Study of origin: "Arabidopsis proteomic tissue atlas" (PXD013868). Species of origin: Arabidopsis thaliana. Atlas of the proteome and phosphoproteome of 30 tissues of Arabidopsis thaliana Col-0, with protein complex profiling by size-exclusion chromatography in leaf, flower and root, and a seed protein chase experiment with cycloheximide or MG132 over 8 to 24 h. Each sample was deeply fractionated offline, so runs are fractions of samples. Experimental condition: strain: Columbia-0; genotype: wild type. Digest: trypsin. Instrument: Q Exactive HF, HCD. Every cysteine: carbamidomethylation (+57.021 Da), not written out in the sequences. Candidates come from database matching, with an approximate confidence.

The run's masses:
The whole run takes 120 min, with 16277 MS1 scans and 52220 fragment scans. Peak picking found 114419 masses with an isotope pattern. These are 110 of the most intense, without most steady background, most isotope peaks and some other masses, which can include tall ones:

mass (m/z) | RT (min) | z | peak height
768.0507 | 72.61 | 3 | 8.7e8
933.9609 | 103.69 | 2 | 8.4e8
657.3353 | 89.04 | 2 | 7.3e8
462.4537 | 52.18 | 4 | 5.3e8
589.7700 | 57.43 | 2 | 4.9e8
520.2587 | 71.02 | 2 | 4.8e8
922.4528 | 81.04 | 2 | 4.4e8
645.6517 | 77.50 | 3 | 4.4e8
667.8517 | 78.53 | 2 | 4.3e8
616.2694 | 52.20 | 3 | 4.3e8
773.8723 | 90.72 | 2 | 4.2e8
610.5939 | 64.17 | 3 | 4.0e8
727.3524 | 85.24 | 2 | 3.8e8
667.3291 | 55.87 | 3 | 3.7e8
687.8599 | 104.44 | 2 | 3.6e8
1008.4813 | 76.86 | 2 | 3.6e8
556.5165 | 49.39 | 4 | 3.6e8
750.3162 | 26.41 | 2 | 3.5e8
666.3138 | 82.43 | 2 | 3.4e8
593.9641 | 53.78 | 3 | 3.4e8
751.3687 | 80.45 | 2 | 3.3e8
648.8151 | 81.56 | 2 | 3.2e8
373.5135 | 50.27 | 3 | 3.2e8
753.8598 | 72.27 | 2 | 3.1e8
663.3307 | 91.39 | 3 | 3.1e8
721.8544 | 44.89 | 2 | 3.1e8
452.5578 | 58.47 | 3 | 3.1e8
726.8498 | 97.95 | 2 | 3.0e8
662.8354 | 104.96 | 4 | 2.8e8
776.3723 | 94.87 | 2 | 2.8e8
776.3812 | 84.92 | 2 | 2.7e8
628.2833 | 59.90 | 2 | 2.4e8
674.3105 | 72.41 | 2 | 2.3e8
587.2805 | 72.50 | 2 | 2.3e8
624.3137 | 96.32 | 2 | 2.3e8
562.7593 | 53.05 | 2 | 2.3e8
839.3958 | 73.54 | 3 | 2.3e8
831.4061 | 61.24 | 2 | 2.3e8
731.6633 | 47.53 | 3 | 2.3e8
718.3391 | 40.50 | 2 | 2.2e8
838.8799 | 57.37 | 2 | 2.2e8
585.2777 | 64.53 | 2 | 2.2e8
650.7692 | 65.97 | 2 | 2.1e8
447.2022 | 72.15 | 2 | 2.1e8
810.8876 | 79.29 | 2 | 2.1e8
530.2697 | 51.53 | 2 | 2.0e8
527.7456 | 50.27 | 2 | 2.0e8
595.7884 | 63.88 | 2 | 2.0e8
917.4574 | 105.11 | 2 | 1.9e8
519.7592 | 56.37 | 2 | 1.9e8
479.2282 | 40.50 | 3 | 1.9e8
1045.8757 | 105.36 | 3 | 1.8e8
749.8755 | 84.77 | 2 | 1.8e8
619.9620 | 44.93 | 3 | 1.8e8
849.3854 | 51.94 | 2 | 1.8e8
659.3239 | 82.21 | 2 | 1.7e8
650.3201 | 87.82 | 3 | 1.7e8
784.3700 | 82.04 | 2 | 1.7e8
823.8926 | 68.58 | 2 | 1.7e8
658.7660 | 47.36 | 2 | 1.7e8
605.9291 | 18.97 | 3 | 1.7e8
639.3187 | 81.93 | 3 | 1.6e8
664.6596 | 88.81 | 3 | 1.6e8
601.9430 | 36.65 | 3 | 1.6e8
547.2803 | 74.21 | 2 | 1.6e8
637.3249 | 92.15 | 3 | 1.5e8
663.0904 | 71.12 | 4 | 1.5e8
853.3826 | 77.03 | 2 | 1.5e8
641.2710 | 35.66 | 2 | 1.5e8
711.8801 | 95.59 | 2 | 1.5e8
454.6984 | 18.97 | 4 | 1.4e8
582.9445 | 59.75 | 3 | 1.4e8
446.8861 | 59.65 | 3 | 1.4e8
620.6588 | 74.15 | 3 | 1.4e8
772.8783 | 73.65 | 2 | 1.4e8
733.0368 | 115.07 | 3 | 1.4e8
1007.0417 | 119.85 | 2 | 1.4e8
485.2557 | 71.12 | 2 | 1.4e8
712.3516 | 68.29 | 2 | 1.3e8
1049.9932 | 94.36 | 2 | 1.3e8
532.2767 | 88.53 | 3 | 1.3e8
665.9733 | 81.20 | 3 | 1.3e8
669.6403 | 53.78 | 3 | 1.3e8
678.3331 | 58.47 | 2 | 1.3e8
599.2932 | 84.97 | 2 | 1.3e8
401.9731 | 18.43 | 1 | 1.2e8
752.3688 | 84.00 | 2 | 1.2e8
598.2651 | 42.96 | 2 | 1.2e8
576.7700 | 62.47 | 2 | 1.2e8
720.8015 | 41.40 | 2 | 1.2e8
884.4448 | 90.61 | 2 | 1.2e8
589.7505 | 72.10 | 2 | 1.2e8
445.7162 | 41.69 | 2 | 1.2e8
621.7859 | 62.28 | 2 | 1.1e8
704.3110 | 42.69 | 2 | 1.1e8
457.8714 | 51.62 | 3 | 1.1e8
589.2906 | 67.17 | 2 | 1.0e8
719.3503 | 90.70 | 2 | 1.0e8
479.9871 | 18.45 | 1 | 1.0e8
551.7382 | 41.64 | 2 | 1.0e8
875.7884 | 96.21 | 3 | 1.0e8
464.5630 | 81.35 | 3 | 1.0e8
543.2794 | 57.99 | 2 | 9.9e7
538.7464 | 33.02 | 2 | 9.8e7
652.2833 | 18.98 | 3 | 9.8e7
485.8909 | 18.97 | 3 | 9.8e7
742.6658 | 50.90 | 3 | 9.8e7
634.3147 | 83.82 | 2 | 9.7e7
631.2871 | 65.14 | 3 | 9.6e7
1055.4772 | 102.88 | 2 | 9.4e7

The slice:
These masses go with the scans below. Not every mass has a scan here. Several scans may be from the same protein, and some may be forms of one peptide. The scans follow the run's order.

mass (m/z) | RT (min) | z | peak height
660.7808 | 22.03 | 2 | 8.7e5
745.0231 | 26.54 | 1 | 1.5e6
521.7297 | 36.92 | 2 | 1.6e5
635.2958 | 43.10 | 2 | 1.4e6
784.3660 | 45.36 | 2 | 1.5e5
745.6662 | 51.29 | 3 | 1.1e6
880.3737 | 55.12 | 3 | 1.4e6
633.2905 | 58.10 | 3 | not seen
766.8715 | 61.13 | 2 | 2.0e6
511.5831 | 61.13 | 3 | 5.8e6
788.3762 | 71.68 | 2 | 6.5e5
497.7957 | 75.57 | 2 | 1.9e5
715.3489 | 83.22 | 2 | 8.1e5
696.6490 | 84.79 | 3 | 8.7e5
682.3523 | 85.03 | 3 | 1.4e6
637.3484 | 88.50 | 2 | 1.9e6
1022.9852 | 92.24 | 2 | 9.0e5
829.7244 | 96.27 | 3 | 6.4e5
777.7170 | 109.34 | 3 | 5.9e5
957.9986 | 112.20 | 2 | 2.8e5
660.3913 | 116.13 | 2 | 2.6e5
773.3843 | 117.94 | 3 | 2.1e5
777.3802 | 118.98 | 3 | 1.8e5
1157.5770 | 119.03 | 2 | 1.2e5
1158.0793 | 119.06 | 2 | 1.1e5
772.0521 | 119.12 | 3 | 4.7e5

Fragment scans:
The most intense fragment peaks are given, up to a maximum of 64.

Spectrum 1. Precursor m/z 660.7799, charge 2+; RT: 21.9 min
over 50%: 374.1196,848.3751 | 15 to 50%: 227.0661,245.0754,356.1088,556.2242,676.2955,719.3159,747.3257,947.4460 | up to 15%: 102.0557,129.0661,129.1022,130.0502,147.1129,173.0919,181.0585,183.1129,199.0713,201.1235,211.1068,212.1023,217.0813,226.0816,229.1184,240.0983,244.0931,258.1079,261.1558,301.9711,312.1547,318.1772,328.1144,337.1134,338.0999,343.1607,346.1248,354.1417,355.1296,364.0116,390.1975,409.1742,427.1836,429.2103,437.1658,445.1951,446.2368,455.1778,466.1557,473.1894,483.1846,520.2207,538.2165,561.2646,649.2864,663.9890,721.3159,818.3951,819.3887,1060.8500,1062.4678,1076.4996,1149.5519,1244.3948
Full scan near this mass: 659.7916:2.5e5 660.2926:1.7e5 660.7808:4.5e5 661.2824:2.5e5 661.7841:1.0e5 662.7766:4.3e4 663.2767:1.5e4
What it could be:
#1 EDEVTADDQGNK: 99%
Peaks accounted for: {"147.1129": "y1+", "261.1558": "y2+", "318.1772": "y3+", "446.2368": "y4+", "561.2646": "y5+", "676.2955": "y6+", "747.3257": "y7+", "848.3751": "y8+", "947.4460": "y9+", "1076.4996": "y10+", "245.0754": "b2+", "374.1196": "b3+", "473.1894": "b4+", "129.1022": "y1-H2O+", "429.2103": "y4-NH3+", "227.0661": "b2-H2O+", "356.1088": "b3-H2O+", "455.1778": "b4-H2O+", "556.2242": "b5-H2O+", "102.0557": "a1+", "217.0813": "a2+", "346.1248": "a3+", "445.1951": "a4+", "173.0919": "internal TA", "183.1129": "internal VT-H2O", "201.1235": "internal VT", "211.1068": "internal EV-H2O", "229.1184": "internal EV", "244.0931": "internal DQ"}

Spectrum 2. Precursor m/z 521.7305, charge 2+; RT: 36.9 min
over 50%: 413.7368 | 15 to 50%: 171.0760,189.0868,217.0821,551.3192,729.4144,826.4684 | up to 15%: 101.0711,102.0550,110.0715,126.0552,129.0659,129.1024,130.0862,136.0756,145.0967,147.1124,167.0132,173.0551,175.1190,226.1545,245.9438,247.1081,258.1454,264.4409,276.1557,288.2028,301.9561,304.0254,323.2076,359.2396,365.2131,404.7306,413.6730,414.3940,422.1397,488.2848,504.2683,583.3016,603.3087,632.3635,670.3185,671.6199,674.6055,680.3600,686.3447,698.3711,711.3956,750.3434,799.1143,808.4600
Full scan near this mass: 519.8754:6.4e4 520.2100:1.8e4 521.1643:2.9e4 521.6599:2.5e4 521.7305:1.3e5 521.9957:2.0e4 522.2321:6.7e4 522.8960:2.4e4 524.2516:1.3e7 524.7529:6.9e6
What it could be:
#1 EYM[+15.9949]DEALR: 90%
Peaks accounted for: {"175.1190": "y1+", "288.2028": "y2+", "359.2396": "y3+", "488.2848": "y4+", "603.3087": "y5+", "750.3434": "y6+", "686.3447": "y6-CH4SO+", "422.1397": "b3-H2O+", "102.0550": "a1+", "136.0756": "imm. Y"}

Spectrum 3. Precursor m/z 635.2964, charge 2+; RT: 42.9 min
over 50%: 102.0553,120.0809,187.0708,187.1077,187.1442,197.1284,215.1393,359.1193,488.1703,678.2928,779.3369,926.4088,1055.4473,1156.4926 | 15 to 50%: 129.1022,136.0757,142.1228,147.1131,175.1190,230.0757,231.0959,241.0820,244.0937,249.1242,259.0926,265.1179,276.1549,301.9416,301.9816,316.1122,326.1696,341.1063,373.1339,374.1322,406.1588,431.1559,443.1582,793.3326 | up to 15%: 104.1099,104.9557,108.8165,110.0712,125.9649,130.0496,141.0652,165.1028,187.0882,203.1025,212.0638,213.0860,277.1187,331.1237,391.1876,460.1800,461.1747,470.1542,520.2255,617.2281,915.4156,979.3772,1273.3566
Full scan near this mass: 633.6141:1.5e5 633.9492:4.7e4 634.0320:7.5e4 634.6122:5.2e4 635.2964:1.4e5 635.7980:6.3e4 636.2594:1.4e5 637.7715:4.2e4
What it could be:
#1 ITEFTGTEDEK: 99%
Peaks accounted for: {"147.1131": "y1+", "276.1549": "y2+", "391.1876": "y3+", "520.2255": "y4+", "678.2928": "y6+", "779.3369": "y7+", "926.4088": "y8+", "1055.4473": "y9+", "1156.4926": "y10+", "215.1393": "b2+", "129.1022": "y1-H2O+", "197.1284": "b2-H2O+", "326.1696": "b3-H2O+", "187.1442": "a2+", "203.1025": "internal TE-CO", "213.0860": "internal TE-H2O", "231.0959": "internal TE", "249.1242": "internal FT", "277.1187": "internal EF", "102.0553": "imm. E", "120.0809": "imm. F"}

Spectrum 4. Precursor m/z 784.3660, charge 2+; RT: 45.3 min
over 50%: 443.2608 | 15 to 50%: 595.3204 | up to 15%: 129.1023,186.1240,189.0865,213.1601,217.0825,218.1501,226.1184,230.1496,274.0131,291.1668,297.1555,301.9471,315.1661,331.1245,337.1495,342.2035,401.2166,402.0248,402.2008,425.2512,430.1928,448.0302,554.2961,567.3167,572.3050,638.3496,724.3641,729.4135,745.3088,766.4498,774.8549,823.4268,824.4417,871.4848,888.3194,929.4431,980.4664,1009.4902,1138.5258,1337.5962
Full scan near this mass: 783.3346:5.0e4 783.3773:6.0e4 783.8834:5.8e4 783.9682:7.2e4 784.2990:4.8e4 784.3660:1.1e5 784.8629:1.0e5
What it could be:
#1 SENVEGEVEPPPER: 99%
Peaks accounted for: {"401.2166": "y3+", "595.3204": "y5+", "724.3641": "y6+", "823.4268": "y7+", "1009.4902": "y9+", "1138.5258": "y10+", "217.0825": "b2+", "331.1245": "b3+", "430.1928": "b4+", "745.3088": "b7+", "189.0865": "a2+", "402.2008": "a4+"}

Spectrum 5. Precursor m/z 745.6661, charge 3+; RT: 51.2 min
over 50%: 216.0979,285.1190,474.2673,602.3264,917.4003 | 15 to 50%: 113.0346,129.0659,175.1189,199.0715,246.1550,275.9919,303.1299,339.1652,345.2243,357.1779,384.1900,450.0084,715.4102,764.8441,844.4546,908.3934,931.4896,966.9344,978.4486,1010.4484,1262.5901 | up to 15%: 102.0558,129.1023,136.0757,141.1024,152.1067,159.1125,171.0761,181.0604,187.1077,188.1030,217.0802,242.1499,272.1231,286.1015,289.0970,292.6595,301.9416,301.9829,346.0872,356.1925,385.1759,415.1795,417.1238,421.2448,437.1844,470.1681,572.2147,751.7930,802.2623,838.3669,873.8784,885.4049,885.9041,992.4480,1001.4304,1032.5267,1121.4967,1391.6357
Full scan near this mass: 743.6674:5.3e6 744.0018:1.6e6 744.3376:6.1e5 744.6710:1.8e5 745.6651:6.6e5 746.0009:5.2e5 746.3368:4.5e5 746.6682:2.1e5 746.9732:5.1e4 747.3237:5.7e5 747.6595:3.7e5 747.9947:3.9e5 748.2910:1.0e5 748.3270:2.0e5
What it could be:
#1 TNSVSAM[+15.9949]HEDDTSELQEVAR: 99%
Peaks accounted for: {"175.1189": "y1+", "246.1550": "y2+", "345.2243": "y3+", "474.2673": "y4+", "602.3264": "y5+", "715.4102": "y6+", "844.4546": "y7+", "931.4896": "y8+", "1032.5267": "y9+", "1262.5901": "y11+", "1391.6357": "y12+", "764.8441": "y13++", "838.3669": "y14++", "873.8784": "y15++", "917.4003": "y16++", "966.9344": "y17++", "1010.4484": "y18++", "216.0979": "b2+", "303.1299": "b3+", "292.6595": "y5-H2O++", "885.4049": "y16-CH4SO++", "908.3934": "y16-H2O++", "978.4486": "y18-CH4SO++", "199.0715": "b2-NH3+", "285.1190": "b3-H2O+", "286.1015": "b3-NH3+", "384.1900": "b4-H2O+", "385.1759": "b4-NH3+", "751.7930": "b14-H2O++", "188.1030": "a2+", "159.1125": "internal SV-CO", "187.1077": "internal SV", "217.0802": "internal DT", "242.1499": "internal LQ", "339.1652": "internal QEV-H2O", "357.1779": "internal QEV", "102.0558": "imm. E"}

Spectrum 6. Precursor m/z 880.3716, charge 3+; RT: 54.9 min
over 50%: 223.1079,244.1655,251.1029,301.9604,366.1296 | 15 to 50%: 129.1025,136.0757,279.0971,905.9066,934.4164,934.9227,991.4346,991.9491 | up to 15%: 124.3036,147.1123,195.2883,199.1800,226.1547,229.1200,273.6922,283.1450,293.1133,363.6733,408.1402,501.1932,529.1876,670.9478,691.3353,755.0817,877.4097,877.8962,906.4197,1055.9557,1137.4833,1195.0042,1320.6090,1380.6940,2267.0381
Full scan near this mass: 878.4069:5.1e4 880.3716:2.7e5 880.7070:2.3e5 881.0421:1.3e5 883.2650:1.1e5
What it could be:
#1 SYDYENGGGGGSDFRGDNNGYGGVPK: 90%
Peaks accounted for: {"147.1123": "y1+", "244.1655": "y2+", "877.4097": "y18++", "905.9066": "y19++", "934.4164": "y20++", "991.4346": "y21++", "1055.9557": "y22++", "1137.4833": "y23++", "1195.0042": "y24++", "251.1029": "b2+", "366.1296": "b3+", "529.1876": "b4+", "129.1025": "y1-H2O+", "226.1547": "y2-H2O+", "223.1079": "a2+", "501.1932": "a4+", "279.0971": "internal YD", "293.1133": "internal YE", "408.1402": "internal DYE", "136.0757": "imm. Y", "934.9227": "y20++ M+1"}

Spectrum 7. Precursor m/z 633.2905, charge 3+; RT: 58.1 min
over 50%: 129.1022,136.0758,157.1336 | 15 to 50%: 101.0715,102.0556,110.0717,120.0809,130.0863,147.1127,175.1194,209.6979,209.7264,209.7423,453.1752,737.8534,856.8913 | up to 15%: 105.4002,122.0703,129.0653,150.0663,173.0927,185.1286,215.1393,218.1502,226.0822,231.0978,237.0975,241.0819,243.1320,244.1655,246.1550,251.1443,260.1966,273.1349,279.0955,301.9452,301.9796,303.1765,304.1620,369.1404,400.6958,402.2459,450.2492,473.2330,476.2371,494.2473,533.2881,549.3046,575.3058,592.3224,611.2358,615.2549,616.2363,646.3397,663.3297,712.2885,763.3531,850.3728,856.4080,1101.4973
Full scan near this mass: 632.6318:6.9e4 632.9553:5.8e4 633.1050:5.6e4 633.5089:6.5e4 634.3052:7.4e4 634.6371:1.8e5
What it could be: unidentified

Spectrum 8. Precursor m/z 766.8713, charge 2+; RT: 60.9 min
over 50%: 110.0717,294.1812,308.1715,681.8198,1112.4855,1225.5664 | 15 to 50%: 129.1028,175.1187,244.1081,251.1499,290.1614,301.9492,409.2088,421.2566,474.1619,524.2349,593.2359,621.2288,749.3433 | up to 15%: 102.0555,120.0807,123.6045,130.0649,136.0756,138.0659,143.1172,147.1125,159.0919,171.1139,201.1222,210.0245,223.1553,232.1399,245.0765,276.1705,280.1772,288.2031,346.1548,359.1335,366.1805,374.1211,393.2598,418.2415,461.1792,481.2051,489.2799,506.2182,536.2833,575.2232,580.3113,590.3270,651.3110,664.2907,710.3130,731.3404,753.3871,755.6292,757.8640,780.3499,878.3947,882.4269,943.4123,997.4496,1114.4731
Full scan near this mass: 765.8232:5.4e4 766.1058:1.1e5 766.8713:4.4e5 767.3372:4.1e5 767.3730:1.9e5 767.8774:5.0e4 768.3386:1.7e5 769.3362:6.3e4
What it could be:
#1 GLHLDDEYTASVGR: 99%
Peaks accounted for: {"175.1187": "y1+", "232.1399": "y2+", "418.2415": "y4+", "489.2799": "y5+", "590.3270": "y6+", "753.3871": "y7+", "882.4269": "y8+", "997.4496": "y9+", "1112.4855": "y10+", "1225.5664": "y11+", "681.8198": "y12++", "171.1139": "b2+", "308.1715": "b3+", "421.2566": "b4+", "536.2833": "b5+", "651.3110": "b6+", "780.3499": "b7+", "943.4123": "b8+", "290.1614": "b3-H2O+", "143.1172": "a2+", "280.1772": "a3+", "393.2598": "a4+", "757.8640": "precursor-H2O++", "223.1553": "internal LH-CO", "245.0765": "internal DE", "251.1499": "internal LH", "481.2051": "internal HLDD", "102.0555": "imm. E", "110.0717": "imm. H", "136.0756": "imm. Y"}

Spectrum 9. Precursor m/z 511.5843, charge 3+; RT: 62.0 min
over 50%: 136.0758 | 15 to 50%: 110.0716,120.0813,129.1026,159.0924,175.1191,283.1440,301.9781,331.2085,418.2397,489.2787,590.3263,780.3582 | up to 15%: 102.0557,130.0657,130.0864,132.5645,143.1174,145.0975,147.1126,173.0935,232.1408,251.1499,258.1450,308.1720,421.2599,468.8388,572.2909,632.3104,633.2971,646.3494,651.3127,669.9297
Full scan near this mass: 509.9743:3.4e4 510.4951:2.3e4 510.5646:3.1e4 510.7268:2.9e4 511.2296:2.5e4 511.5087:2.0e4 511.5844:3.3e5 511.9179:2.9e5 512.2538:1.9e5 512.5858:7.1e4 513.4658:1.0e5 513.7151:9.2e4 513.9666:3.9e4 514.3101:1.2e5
Same neutral mass as scan 8, at another charge. Shared peaks include scan 8's b4+, b6+, b7+, y1+, y2+, y4+, y5+ and y6+.
What it could be:
#1 GLHLDDEYTASVGR: 99%
Peaks accounted for: {"175.1191": "y1+", "232.1408": "y2+", "331.2085": "y3+", "418.2397": "y4+", "489.2787": "y5+", "590.3263": "y6+", "308.1720": "b3+", "421.2599": "b4+", "651.3127": "b6+", "780.3582": "b7+", "633.2971": "b6-H2O+", "143.1174": "a2+", "145.0975": "internal TA-CO", "173.0935": "internal TA", "251.1499": "internal LH", "258.1450": "internal ASV", "102.0557": "imm. E", "110.0716": "imm. H", "136.0758": "imm. Y"}

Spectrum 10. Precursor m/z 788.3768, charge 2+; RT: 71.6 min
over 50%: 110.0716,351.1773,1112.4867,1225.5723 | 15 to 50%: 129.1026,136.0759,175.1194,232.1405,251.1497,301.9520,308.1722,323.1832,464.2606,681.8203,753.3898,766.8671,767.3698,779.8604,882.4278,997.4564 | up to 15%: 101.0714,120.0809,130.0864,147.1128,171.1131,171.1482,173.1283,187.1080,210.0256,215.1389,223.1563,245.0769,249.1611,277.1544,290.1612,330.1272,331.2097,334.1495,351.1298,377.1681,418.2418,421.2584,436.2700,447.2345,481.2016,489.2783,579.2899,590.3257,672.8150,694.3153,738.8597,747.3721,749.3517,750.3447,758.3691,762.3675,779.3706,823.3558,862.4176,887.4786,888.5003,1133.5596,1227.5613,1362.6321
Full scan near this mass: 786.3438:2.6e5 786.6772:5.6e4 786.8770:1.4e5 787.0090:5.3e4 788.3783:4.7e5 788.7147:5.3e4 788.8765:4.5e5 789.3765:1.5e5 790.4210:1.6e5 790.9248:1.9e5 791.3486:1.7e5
Relative to scan 9, this peptide measures about 43.01 Da heavier. Shared peaks include scan 9's y1+, y2+, y3+, y4+, y5+ and y6+. Moved by the same mass: that scan's b3+ to 351.1773, b4+ to 464.2606, b6+ to 694.3153, b7+ to 823.3558.
What it could be:
#1 [+43.0058]-GLHLDDEYTASVGR: 85%
Peaks accounted for: {"175.1194": "y1+", "232.1405": "y2+", "331.2097": "y3+", "418.2418": "y4+", "489.2783": "y5+", "590.3257": "y6+", "753.3898": "y7+", "882.4278": "y8+", "997.4564": "y9+", "1112.4867": "y10+", "1225.5723": "y11+", "1362.6321": "y12+", "681.8203": "y12++", "351.1773": "b3+", "464.2606": "b4+", "579.2899": "b5+", "694.3153": "b6+", "823.3558": "b7+", "323.1832": "a3+", "436.2700": "a4+", "779.3706": "precursor-H2O++", "779.8604": "precursor-NH3++", "187.1080": "internal SV", "223.1563": "internal LH-CO", "245.0769": "internal DE", "251.1497": "internal LH", "481.2016": "internal HLDD", "110.0716": "imm. H", "136.0759": "imm. Y"}

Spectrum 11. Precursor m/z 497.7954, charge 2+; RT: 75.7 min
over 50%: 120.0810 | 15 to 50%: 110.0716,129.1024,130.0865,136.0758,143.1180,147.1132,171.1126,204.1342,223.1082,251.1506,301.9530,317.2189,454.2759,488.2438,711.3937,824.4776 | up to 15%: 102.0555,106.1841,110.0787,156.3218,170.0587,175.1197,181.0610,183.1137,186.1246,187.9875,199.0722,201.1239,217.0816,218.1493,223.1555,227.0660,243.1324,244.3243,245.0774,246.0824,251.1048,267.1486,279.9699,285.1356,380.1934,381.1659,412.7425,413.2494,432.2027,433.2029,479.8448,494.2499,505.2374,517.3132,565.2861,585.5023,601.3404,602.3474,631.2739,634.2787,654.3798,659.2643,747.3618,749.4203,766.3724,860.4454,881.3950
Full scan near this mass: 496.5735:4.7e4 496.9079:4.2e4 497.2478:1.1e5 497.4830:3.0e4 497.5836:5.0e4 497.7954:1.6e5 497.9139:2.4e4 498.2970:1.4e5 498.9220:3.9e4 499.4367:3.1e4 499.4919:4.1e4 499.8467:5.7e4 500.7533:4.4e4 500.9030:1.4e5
What it could be:
#1 GLLGHWLAK: 99%
Peaks accounted for: {"147.1132": "y1+", "218.1493": "y2+", "517.3132": "y4+", "711.3937": "y6+", "824.4776": "y7+", "412.7425": "y7++", "171.1126": "b2+", "129.1024": "y1-H2O+", "130.0865": "y1-NH3+", "201.1239": "y2-NH3+", "143.1180": "a2+", "381.1659": "internal GHW", "494.2499": "internal LGHW", "110.0716": "imm. H"}

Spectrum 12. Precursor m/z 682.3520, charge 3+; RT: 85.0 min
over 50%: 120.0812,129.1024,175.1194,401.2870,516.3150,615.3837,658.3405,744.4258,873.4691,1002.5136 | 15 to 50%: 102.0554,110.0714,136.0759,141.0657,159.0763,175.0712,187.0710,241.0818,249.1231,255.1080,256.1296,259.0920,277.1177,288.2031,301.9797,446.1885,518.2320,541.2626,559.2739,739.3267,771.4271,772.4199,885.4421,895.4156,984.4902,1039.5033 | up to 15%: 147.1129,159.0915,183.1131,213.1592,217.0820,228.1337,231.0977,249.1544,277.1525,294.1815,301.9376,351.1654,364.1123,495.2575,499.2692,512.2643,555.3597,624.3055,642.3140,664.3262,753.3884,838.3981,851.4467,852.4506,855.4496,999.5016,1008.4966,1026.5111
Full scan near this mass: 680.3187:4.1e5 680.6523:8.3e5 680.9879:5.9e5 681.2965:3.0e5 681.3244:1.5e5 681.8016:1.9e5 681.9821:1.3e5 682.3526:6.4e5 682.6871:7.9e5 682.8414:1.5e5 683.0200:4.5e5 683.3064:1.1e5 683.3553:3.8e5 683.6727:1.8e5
What it could be:
#1 DSDKIVINGTEEEVDLLR: 99%
Peaks accounted for: {"175.1194": "y1+", "288.2031": "y2+", "401.2870": "y3+", "516.3150": "y4+", "615.3837": "y5+", "744.4258": "y6+", "873.4691": "y7+", "1002.5136": "y8+", "446.1885": "b4+", "559.2739": "b5+", "658.3405": "b6+", "771.4271": "b7+", "541.2626": "b5-H2O+", "1026.5111": "b10-NH3+", "642.3140": "b12-H2O++", "175.0712": "a2+", "141.0657": "internal GT-H2O", "159.0763": "internal GT", "213.1592": "internal IV", "228.1337": "internal IN", "231.0977": "internal TE", "241.0818": "internal EE-H2O", "259.0920": "internal EE", "102.0554": "imm. E"}
Probable second peptide in the scan: FNLHFPPGEIGVDEGQYK [z=3] - y1+ 147.1129, y4+ 495.2575, b4+ 512.2643, y6+ 739.3267, y7+ 838.3981, y8+ 895.4156, y9+ 1008.4966, b9+ 1039.5033

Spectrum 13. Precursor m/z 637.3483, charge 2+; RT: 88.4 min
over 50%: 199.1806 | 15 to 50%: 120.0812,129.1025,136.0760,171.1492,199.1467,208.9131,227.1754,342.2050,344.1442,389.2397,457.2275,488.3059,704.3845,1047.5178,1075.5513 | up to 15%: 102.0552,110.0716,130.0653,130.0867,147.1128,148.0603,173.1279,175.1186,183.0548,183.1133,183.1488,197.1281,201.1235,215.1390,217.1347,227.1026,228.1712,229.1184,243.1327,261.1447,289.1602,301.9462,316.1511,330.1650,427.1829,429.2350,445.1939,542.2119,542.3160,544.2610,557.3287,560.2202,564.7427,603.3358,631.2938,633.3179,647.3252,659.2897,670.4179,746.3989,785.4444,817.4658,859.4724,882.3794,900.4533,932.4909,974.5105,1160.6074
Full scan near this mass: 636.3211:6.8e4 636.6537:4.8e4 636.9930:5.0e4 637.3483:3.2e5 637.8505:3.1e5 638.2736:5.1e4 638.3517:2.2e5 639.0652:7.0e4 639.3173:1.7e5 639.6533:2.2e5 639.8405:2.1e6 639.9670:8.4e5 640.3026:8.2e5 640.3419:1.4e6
What it could be:
#1 LLDDLTDVKIE: 99%
Peaks accounted for: {"148.0603": "y1+", "261.1447": "y2+", "389.2397": "y3+", "488.3059": "y4+", "603.3358": "y5+", "704.3845": "y6+", "817.4658": "y7+", "932.4909": "y8+", "1047.5178": "y9+", "1160.6074": "y10+", "227.1754": "b2+", "342.2050": "b3+", "457.2275": "b4+", "243.1327": "y2-H2O+", "199.1806": "a2+", "429.2350": "a4+", "197.1281": "internal LT-H2O", "201.1235": "internal LD-CO", "215.1390": "internal LT", "228.1712": "internal VK", "229.1184": "internal LD", "316.1511": "internal TDV", "330.1650": "internal DLT", "344.1442": "internal LDD", "445.1939": "internal DDLT", "102.0552": "imm. E"}

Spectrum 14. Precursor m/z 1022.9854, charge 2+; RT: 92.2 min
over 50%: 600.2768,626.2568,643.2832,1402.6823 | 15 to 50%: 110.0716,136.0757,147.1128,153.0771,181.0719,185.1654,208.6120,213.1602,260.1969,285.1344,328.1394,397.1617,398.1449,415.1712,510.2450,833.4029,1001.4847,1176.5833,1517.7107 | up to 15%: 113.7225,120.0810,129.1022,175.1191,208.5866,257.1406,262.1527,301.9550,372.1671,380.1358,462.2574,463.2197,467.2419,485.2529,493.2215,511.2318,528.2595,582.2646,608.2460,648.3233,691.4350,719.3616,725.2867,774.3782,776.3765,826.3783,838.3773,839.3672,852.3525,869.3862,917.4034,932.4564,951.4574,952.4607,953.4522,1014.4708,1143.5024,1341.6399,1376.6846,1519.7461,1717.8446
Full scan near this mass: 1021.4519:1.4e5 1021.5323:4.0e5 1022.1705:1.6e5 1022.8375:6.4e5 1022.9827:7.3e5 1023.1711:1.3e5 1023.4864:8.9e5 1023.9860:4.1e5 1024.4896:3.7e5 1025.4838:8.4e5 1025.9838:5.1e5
What it could be:
#1 [+43.0058]-HFSLDPEPFVGGAGESDIK: 90%
Peaks accounted for: {"147.1128": "y1+", "260.1969": "y2+", "462.2574": "y4+", "648.3233": "y6+", "719.3616": "y7+", "776.3765": "y8+", "833.4029": "y9+", "932.4564": "y10+", "1176.5833": "y12+", "1402.6823": "y14+", "1517.7107": "y15+", "1717.8446": "y17+", "181.0719": "b1+", "328.1394": "b2+", "415.1712": "b3+", "528.2595": "b4+", "643.2832": "b5+", "869.3862": "b7+", "129.1022": "y1-H2O+", "397.1617": "b3-H2O+", "510.2450": "b4-H2O+", "153.0771": "a1+", "1014.4708": "precursor-NH3++", "463.2197": "internal FSLD", "110.0716": "imm. H", "120.0810": "imm. F"}

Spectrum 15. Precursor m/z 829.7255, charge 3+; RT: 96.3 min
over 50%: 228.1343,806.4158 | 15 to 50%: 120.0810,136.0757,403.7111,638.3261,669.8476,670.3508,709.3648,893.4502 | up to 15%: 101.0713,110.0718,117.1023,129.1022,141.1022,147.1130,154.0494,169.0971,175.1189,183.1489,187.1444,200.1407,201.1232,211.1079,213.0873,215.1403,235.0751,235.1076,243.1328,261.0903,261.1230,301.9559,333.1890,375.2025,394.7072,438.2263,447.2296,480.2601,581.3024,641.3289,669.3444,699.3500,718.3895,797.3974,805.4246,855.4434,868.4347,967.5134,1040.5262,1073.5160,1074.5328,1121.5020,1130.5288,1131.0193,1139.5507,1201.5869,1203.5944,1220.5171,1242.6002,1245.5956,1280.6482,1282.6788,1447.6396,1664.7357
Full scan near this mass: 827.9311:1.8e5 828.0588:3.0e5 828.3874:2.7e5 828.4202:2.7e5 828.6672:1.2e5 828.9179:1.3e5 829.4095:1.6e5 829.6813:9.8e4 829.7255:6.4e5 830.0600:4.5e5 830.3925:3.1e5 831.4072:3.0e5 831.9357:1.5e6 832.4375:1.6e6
What it could be:
#1 VQFTLEHAFGDSDFSPAGTFSAR: 99%
Peaks accounted for: {"175.1189": "y1+", "333.1890": "y3+", "480.2601": "y4+", "581.3024": "y5+", "638.3261": "y6+", "709.3648": "y7+", "806.4158": "y8+", "403.7111": "y8++", "893.4502": "y9+", "447.2296": "y9++", "1040.5262": "y10+", "1130.5288": "y21++", "228.1343": "b2+", "375.2025": "b3+", "718.3895": "b6+", "855.4434": "b7+", "1245.5956": "b11+", "1447.6396": "b13+", "1121.5020": "b21++", "394.7072": "y8-H2O++", "438.2263": "y9-H2O++", "211.1079": "b2-NH3+", "1664.7357": "b15-NH3+", "200.1407": "a2+", "141.1022": "internal PA-CO", "169.0971": "internal PA", "187.1444": "internal TL-CO", "215.1403": "internal TL", "235.1076": "internal FS", "243.1328": "internal LE", "101.0713": "imm. Q", "110.0718": "imm. H", "120.0810": "imm. F"}

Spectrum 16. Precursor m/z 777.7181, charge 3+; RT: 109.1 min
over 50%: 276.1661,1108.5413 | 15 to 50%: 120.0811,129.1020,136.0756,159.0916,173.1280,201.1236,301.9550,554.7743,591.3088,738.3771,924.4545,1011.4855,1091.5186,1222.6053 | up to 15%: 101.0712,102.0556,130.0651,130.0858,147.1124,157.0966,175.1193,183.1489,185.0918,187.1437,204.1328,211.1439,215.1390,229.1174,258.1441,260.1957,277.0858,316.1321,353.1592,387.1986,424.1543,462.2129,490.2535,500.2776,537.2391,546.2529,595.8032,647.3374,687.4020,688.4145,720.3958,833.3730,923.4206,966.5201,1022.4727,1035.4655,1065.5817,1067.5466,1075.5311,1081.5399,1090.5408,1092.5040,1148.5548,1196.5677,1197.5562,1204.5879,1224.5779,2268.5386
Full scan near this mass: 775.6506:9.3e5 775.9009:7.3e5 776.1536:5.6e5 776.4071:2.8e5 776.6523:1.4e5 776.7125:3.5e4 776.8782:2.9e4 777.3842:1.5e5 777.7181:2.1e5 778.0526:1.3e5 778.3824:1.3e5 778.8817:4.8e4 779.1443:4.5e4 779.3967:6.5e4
What it could be:
#1 KEELFEM[+15.9949]VSIPSWFTVDTR via the M+1 peak: 99%
Peaks accounted for: {"175.1193": "y1+", "276.1661": "y2+", "490.2535": "y4+", "591.3088": "y5+", "738.3771": "y6+", "924.4545": "y7+", "1011.4855": "y8+", "1108.5413": "y9+", "554.7743": "y9++", "258.1441": "b2+", "500.2776": "b4+", "647.3374": "b5+", "923.4206": "b7+", "462.2129": "b7++", "1022.4727": "b8+", "1222.6053": "b10+", "1090.5408": "y9-H2O+", "185.0918": "b3-H2O++", "1091.5186": "b9-H2O+", "1092.5040": "b9-NH3+", "546.2529": "b9-H2O++", "1204.5879": "b10-H2O+", "173.1280": "internal SI-CO", "183.1489": "internal IP-CO", "201.1236": "internal SI", "211.1439": "internal IP", "277.0858": "internal EM[+15.9949]", "424.1543": "internal FEM[+15.9949]", "537.2391": "internal LFEM[+15.9949]", "102.0556": "imm. E", "120.0811": "imm. F", "159.0916": "imm. W"}

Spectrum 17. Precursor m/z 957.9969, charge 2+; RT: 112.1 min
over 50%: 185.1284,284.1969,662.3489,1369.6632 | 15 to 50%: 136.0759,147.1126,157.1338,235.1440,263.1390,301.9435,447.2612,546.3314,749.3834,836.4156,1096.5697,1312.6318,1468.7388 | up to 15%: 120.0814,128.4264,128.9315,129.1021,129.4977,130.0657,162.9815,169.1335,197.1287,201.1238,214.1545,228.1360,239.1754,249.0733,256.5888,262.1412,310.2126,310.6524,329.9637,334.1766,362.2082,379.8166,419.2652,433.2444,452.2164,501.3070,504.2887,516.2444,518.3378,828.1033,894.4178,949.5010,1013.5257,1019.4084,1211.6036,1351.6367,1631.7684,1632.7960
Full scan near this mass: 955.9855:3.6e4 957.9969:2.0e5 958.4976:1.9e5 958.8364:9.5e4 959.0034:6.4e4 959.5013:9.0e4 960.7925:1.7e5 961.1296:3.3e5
What it could be:
#1 ALVYVGTDFLSSPLW[+3.9949]DK: 90%
Peaks accounted for: {"147.1126": "y1+", "262.1412": "y2+", "452.2164": "y3+", "662.3489": "y5+", "749.3834": "y6+", "836.4156": "y7+", "949.5010": "y8+", "1096.5697": "y9+", "1211.6036": "y10+", "1312.6318": "y11+", "1369.6632": "y12+", "1468.7388": "y13+", "185.1284": "b2+", "284.1969": "b3+", "447.2612": "b4+", "546.3314": "b5+", "129.1021": "y1-H2O+", "1351.6367": "y12-H2O+", "157.1338": "a2+", "419.2652": "a4+", "518.3378": "a5+", "201.1238": "internal LS", "235.1440": "internal VY-CO", "263.1390": "internal VY", "362.2082": "internal VYV", "516.2444": "internal PLW[+3.9949]D", "120.0814": "imm. F", "136.0759": "imm. Y"}

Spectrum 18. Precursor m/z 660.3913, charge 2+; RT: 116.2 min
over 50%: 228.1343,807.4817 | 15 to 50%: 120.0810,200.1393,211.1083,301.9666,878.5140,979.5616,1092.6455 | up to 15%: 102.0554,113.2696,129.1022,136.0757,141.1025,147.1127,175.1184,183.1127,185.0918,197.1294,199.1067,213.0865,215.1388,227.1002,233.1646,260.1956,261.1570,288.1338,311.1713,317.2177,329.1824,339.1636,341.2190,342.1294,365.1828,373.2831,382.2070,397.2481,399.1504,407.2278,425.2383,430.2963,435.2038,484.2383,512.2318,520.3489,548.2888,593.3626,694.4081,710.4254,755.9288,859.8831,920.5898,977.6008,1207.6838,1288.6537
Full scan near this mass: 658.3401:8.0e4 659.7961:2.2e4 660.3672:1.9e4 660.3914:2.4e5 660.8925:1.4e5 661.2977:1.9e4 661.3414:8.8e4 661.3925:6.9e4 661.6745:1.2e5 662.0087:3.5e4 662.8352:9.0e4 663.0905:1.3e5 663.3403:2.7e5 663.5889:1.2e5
What it could be:
#1 INLTAPW[+3.9949]FLLK: 90%
Peaks accounted for: {"147.1127": "y1+", "260.1956": "y2+", "373.2831": "y3+", "520.3489": "y4+", "710.4254": "y5+", "807.4817": "y6+", "878.5140": "y7+", "979.5616": "y8+", "1092.6455": "y9+", "228.1343": "b2+", "341.2190": "b3+", "129.1022": "y1-H2O+", "211.1083": "b2-NH3+", "425.2383": "b4-NH3+", "200.1393": "a2+", "197.1294": "internal LT-H2O", "215.1388": "internal LT", "288.1338": "internal PW[+3.9949]", "311.1713": "internal NLT-H2O", "329.1824": "internal NLT", "435.2038": "internal PW[+3.9949]F", "548.2888": "internal PW[+3.9949]FL", "120.0810": "imm. F"}

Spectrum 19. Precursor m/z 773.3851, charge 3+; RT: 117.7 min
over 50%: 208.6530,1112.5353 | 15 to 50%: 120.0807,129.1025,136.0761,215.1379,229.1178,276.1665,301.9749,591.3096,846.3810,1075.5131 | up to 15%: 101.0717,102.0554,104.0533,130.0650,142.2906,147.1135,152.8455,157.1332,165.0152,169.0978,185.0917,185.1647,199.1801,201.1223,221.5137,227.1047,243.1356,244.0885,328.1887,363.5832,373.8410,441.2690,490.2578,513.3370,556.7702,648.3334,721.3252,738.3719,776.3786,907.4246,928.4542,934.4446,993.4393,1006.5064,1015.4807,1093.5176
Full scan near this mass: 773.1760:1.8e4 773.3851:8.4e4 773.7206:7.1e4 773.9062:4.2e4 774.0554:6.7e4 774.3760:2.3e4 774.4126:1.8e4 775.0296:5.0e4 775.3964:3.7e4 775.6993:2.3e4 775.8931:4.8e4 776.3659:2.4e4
What it could be:
#1 KEELFEMVSIPSW[+3.9949]FTVDTR: 90%
Peaks accounted for: {"276.1665": "y2+", "490.2578": "y4+", "591.3096": "y5+", "738.3719": "y6+", "928.4542": "y7+", "1015.4807": "y8+", "1112.5353": "y9+", "556.7702": "y9++", "776.3786": "b6+", "907.4246": "b7+", "1093.5176": "b9+", "185.0917": "b3-H2O++", "1075.5131": "b9-H2O+", "201.1223": "internal SI", "215.1379": "internal EL-CO", "243.1356": "internal EL", "102.0554": "imm. E", "104.0533": "imm. M", "120.0807": "imm. F"}

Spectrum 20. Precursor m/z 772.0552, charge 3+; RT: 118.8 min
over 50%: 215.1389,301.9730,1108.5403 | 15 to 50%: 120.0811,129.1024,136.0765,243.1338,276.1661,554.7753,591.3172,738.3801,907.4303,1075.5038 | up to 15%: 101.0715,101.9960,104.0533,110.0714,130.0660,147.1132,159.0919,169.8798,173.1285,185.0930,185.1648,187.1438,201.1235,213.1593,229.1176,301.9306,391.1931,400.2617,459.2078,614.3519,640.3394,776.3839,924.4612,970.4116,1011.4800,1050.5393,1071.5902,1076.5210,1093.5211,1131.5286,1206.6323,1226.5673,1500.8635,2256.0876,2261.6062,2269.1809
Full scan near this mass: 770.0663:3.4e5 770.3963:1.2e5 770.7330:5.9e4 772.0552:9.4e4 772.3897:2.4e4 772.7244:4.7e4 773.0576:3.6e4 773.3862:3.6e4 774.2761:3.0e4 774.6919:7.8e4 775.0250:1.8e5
Compared with scan 19, the neutral mass is about 3.99 Da lighter. Recurring here: that scan's b6+, b7+, b9+, y2+, y5+ and y6+. Moved by the same mass, divided by the ion's charge: scan 19's y7+ to 924.4612, y8+ to 1011.4800, y9+ to 1108.5403, y9++ to 554.7753.
What it could be:
#1 KEELFEMVSIPSWFTVDTR: 99%
Peaks accounted for: {"276.1661": "y2+", "391.1931": "y3+", "591.3172": "y5+", "738.3801": "y6+", "924.4612": "y7+", "1011.4800": "y8+", "1108.5403": "y9+", "554.7753": "y9++", "776.3839": "b6+", "907.4303": "b7+", "1093.5211": "b9+", "185.0930": "b3-H2O++", "1075.5038": "b9-H2O+", "173.1285": "internal SI-CO", "201.1235": "internal SI", "215.1389": "internal EL-CO", "243.1338": "internal EL", "104.0533": "imm. M", "120.0811": "imm. F", "159.0919": "imm. W"}

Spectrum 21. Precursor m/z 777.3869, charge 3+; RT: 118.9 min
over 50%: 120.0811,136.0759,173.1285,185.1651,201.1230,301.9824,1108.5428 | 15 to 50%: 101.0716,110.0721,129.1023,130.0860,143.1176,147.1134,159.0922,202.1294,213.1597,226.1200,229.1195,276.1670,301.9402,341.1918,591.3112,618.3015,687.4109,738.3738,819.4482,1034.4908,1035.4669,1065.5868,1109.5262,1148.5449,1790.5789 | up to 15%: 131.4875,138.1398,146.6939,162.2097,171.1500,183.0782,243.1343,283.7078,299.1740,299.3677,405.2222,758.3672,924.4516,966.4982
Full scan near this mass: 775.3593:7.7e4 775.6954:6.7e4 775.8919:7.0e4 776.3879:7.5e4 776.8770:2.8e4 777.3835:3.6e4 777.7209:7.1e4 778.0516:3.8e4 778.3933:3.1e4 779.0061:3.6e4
Against scan 20, the neutral mass is about 16.00 Da heavier. Recurring here: scan 20's y2+, y5+, y6+, y7+ and y9+. Moved by the same mass: scan 20's b9+ to 1109.5262.
What it could be:
#1 KEELFEM[+15.9949]VSIPSWFTVDTR: 90%
Peaks accounted for: {"276.1670": "y2+", "591.3112": "y5+", "738.3738": "y6+", "924.4516": "y7+", "1108.5428": "y9+", "1109.5262": "b9+", "758.3672": "b6-H2O+", "120.0811": "imm. F", "159.0922": "imm. W"}

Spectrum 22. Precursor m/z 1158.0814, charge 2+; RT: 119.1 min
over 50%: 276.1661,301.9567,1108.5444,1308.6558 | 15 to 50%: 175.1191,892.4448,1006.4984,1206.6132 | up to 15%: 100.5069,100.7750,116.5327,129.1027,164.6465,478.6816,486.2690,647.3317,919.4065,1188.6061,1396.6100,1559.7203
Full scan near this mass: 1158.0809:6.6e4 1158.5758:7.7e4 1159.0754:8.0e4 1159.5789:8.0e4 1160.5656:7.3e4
What it could be:
#1 KEELFEMVSIPSWFTVDTR via the M+1 peak: 90%
Peaks accounted for: {"175.1191": "y1+", "276.1661": "y2+", "1108.5444": "y9+", "1308.6558": "y11+", "647.3317": "b5+", "1006.4984": "b8+", "1206.6132": "b10+", "1188.6061": "b10-H2O+", "1559.7203": "b13-NH3+"}

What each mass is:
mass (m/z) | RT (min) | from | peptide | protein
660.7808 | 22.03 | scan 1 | EDEVTADDQGNK | At2g25430
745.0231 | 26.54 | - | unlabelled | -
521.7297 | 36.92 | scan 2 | EYM[+15.9949]DEALR | At3g20040
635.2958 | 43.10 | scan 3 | ITEFTGTEDEK | hypothetical protein (A0A384LLQ1)
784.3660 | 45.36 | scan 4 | SENVEGEVEPPPER | ER membrane protein complex subunit 10 (A0A654EWV8)
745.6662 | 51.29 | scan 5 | TNSVSAM[+15.9949]HEDDTSELQEVAR | At3g20040
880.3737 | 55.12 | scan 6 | SYDYENGGGGGSDFRGDNNGYGGVPK | At2g25430
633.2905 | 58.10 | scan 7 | unlabelled | -
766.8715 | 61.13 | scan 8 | GLHLDDEYTASVGR | F28J7.36
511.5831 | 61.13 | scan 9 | GLHLDDEYTASVGR | F28J7.36
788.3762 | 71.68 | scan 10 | [+43.0058]-GLHLDDEYTASVGR | F28J7.36
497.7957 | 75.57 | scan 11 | GLLGHWLAK | hypothetical protein (A0A384LLQ1)
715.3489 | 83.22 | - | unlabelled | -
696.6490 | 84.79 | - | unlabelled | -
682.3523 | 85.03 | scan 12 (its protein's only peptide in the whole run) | DSDKIVINGTEEEVDLLR | hypothetical protein (A0A654GCH3) (rests on one peptide)
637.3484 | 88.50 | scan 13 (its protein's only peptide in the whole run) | LLDDLTDVKIE | At1g53430 (rests on one peptide)
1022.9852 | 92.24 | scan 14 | [+43.0058]-HFSLDPEPFVGGAGESDIK | Nucleic acid-binding, OB-fold-like protein (Q93VB0)
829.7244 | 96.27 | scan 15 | VQFTLEHAFGDSDFSPAGTFSAR | ER membrane protein complex subunit 10 (A0A654EWV8)
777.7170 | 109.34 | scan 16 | KEELFEM[+15.9949]VSIPSWFTVDTR via the M+1 peak | hypothetical protein (A0A384LLQ1)
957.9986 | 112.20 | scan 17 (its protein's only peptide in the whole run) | ALVYVGTDFLSSPLW[+3.9949]DK | PRP39-1 (rests on one peptide)
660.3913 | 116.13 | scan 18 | INLTAPW[+3.9949]FLLK | F28J7.36
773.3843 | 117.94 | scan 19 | KEELFEMVSIPSW[+3.9949]FTVDTR | hypothetical protein (A0A384LLQ1)
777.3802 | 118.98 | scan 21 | KEELFEM[+15.9949]VSIPSWFTVDTR | hypothetical protein (A0A384LLQ1)
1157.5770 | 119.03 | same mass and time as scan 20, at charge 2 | KEELFEMVSIPSWFTVDTR | hypothetical protein (A0A384LLQ1)
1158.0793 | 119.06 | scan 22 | KEELFEMVSIPSWFTVDTR via the M+1 peak | hypothetical protein (A0A384LLQ1)
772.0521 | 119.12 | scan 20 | KEELFEMVSIPSWFTVDTR | hypothetical protein (A0A384LLQ1)

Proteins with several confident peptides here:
- Scans 1 and 6: 2 peptides of Putative clathrin assembly protein At2g25430 (At2g25430, Q8LF20). These scans cover residues 192-217 and 442-453 of its 653 residues.
- Scans 2 and 5: 2 peptides of Hexokinase-4 (At3g20040, Q56XE8). These scans cover residues 356-375 and 455-462 of its 502 residues.
- Scans 3, 11, 16, 19, 20, 21 and 22: 3 peptides of hypothetical protein (AXX17_At3g04570, A0A384LLQ1). These scans cover residues 460-478, 521-529 and 597-607 of its 753 residues.
- Scans 4 and 15: 2 peptides of ER membrane protein complex subunit 10 (At1g65270, A0A654EWV8). These scans cover residues 76-98 and 231-244 of its 292 residues.
- Scans 8, 9, 10 and 18: 2 peptides of F28J7.36 protein (F28J7.36, Q9SGI2). These scans cover residues 147-157 and 223-236 of its 296 residues.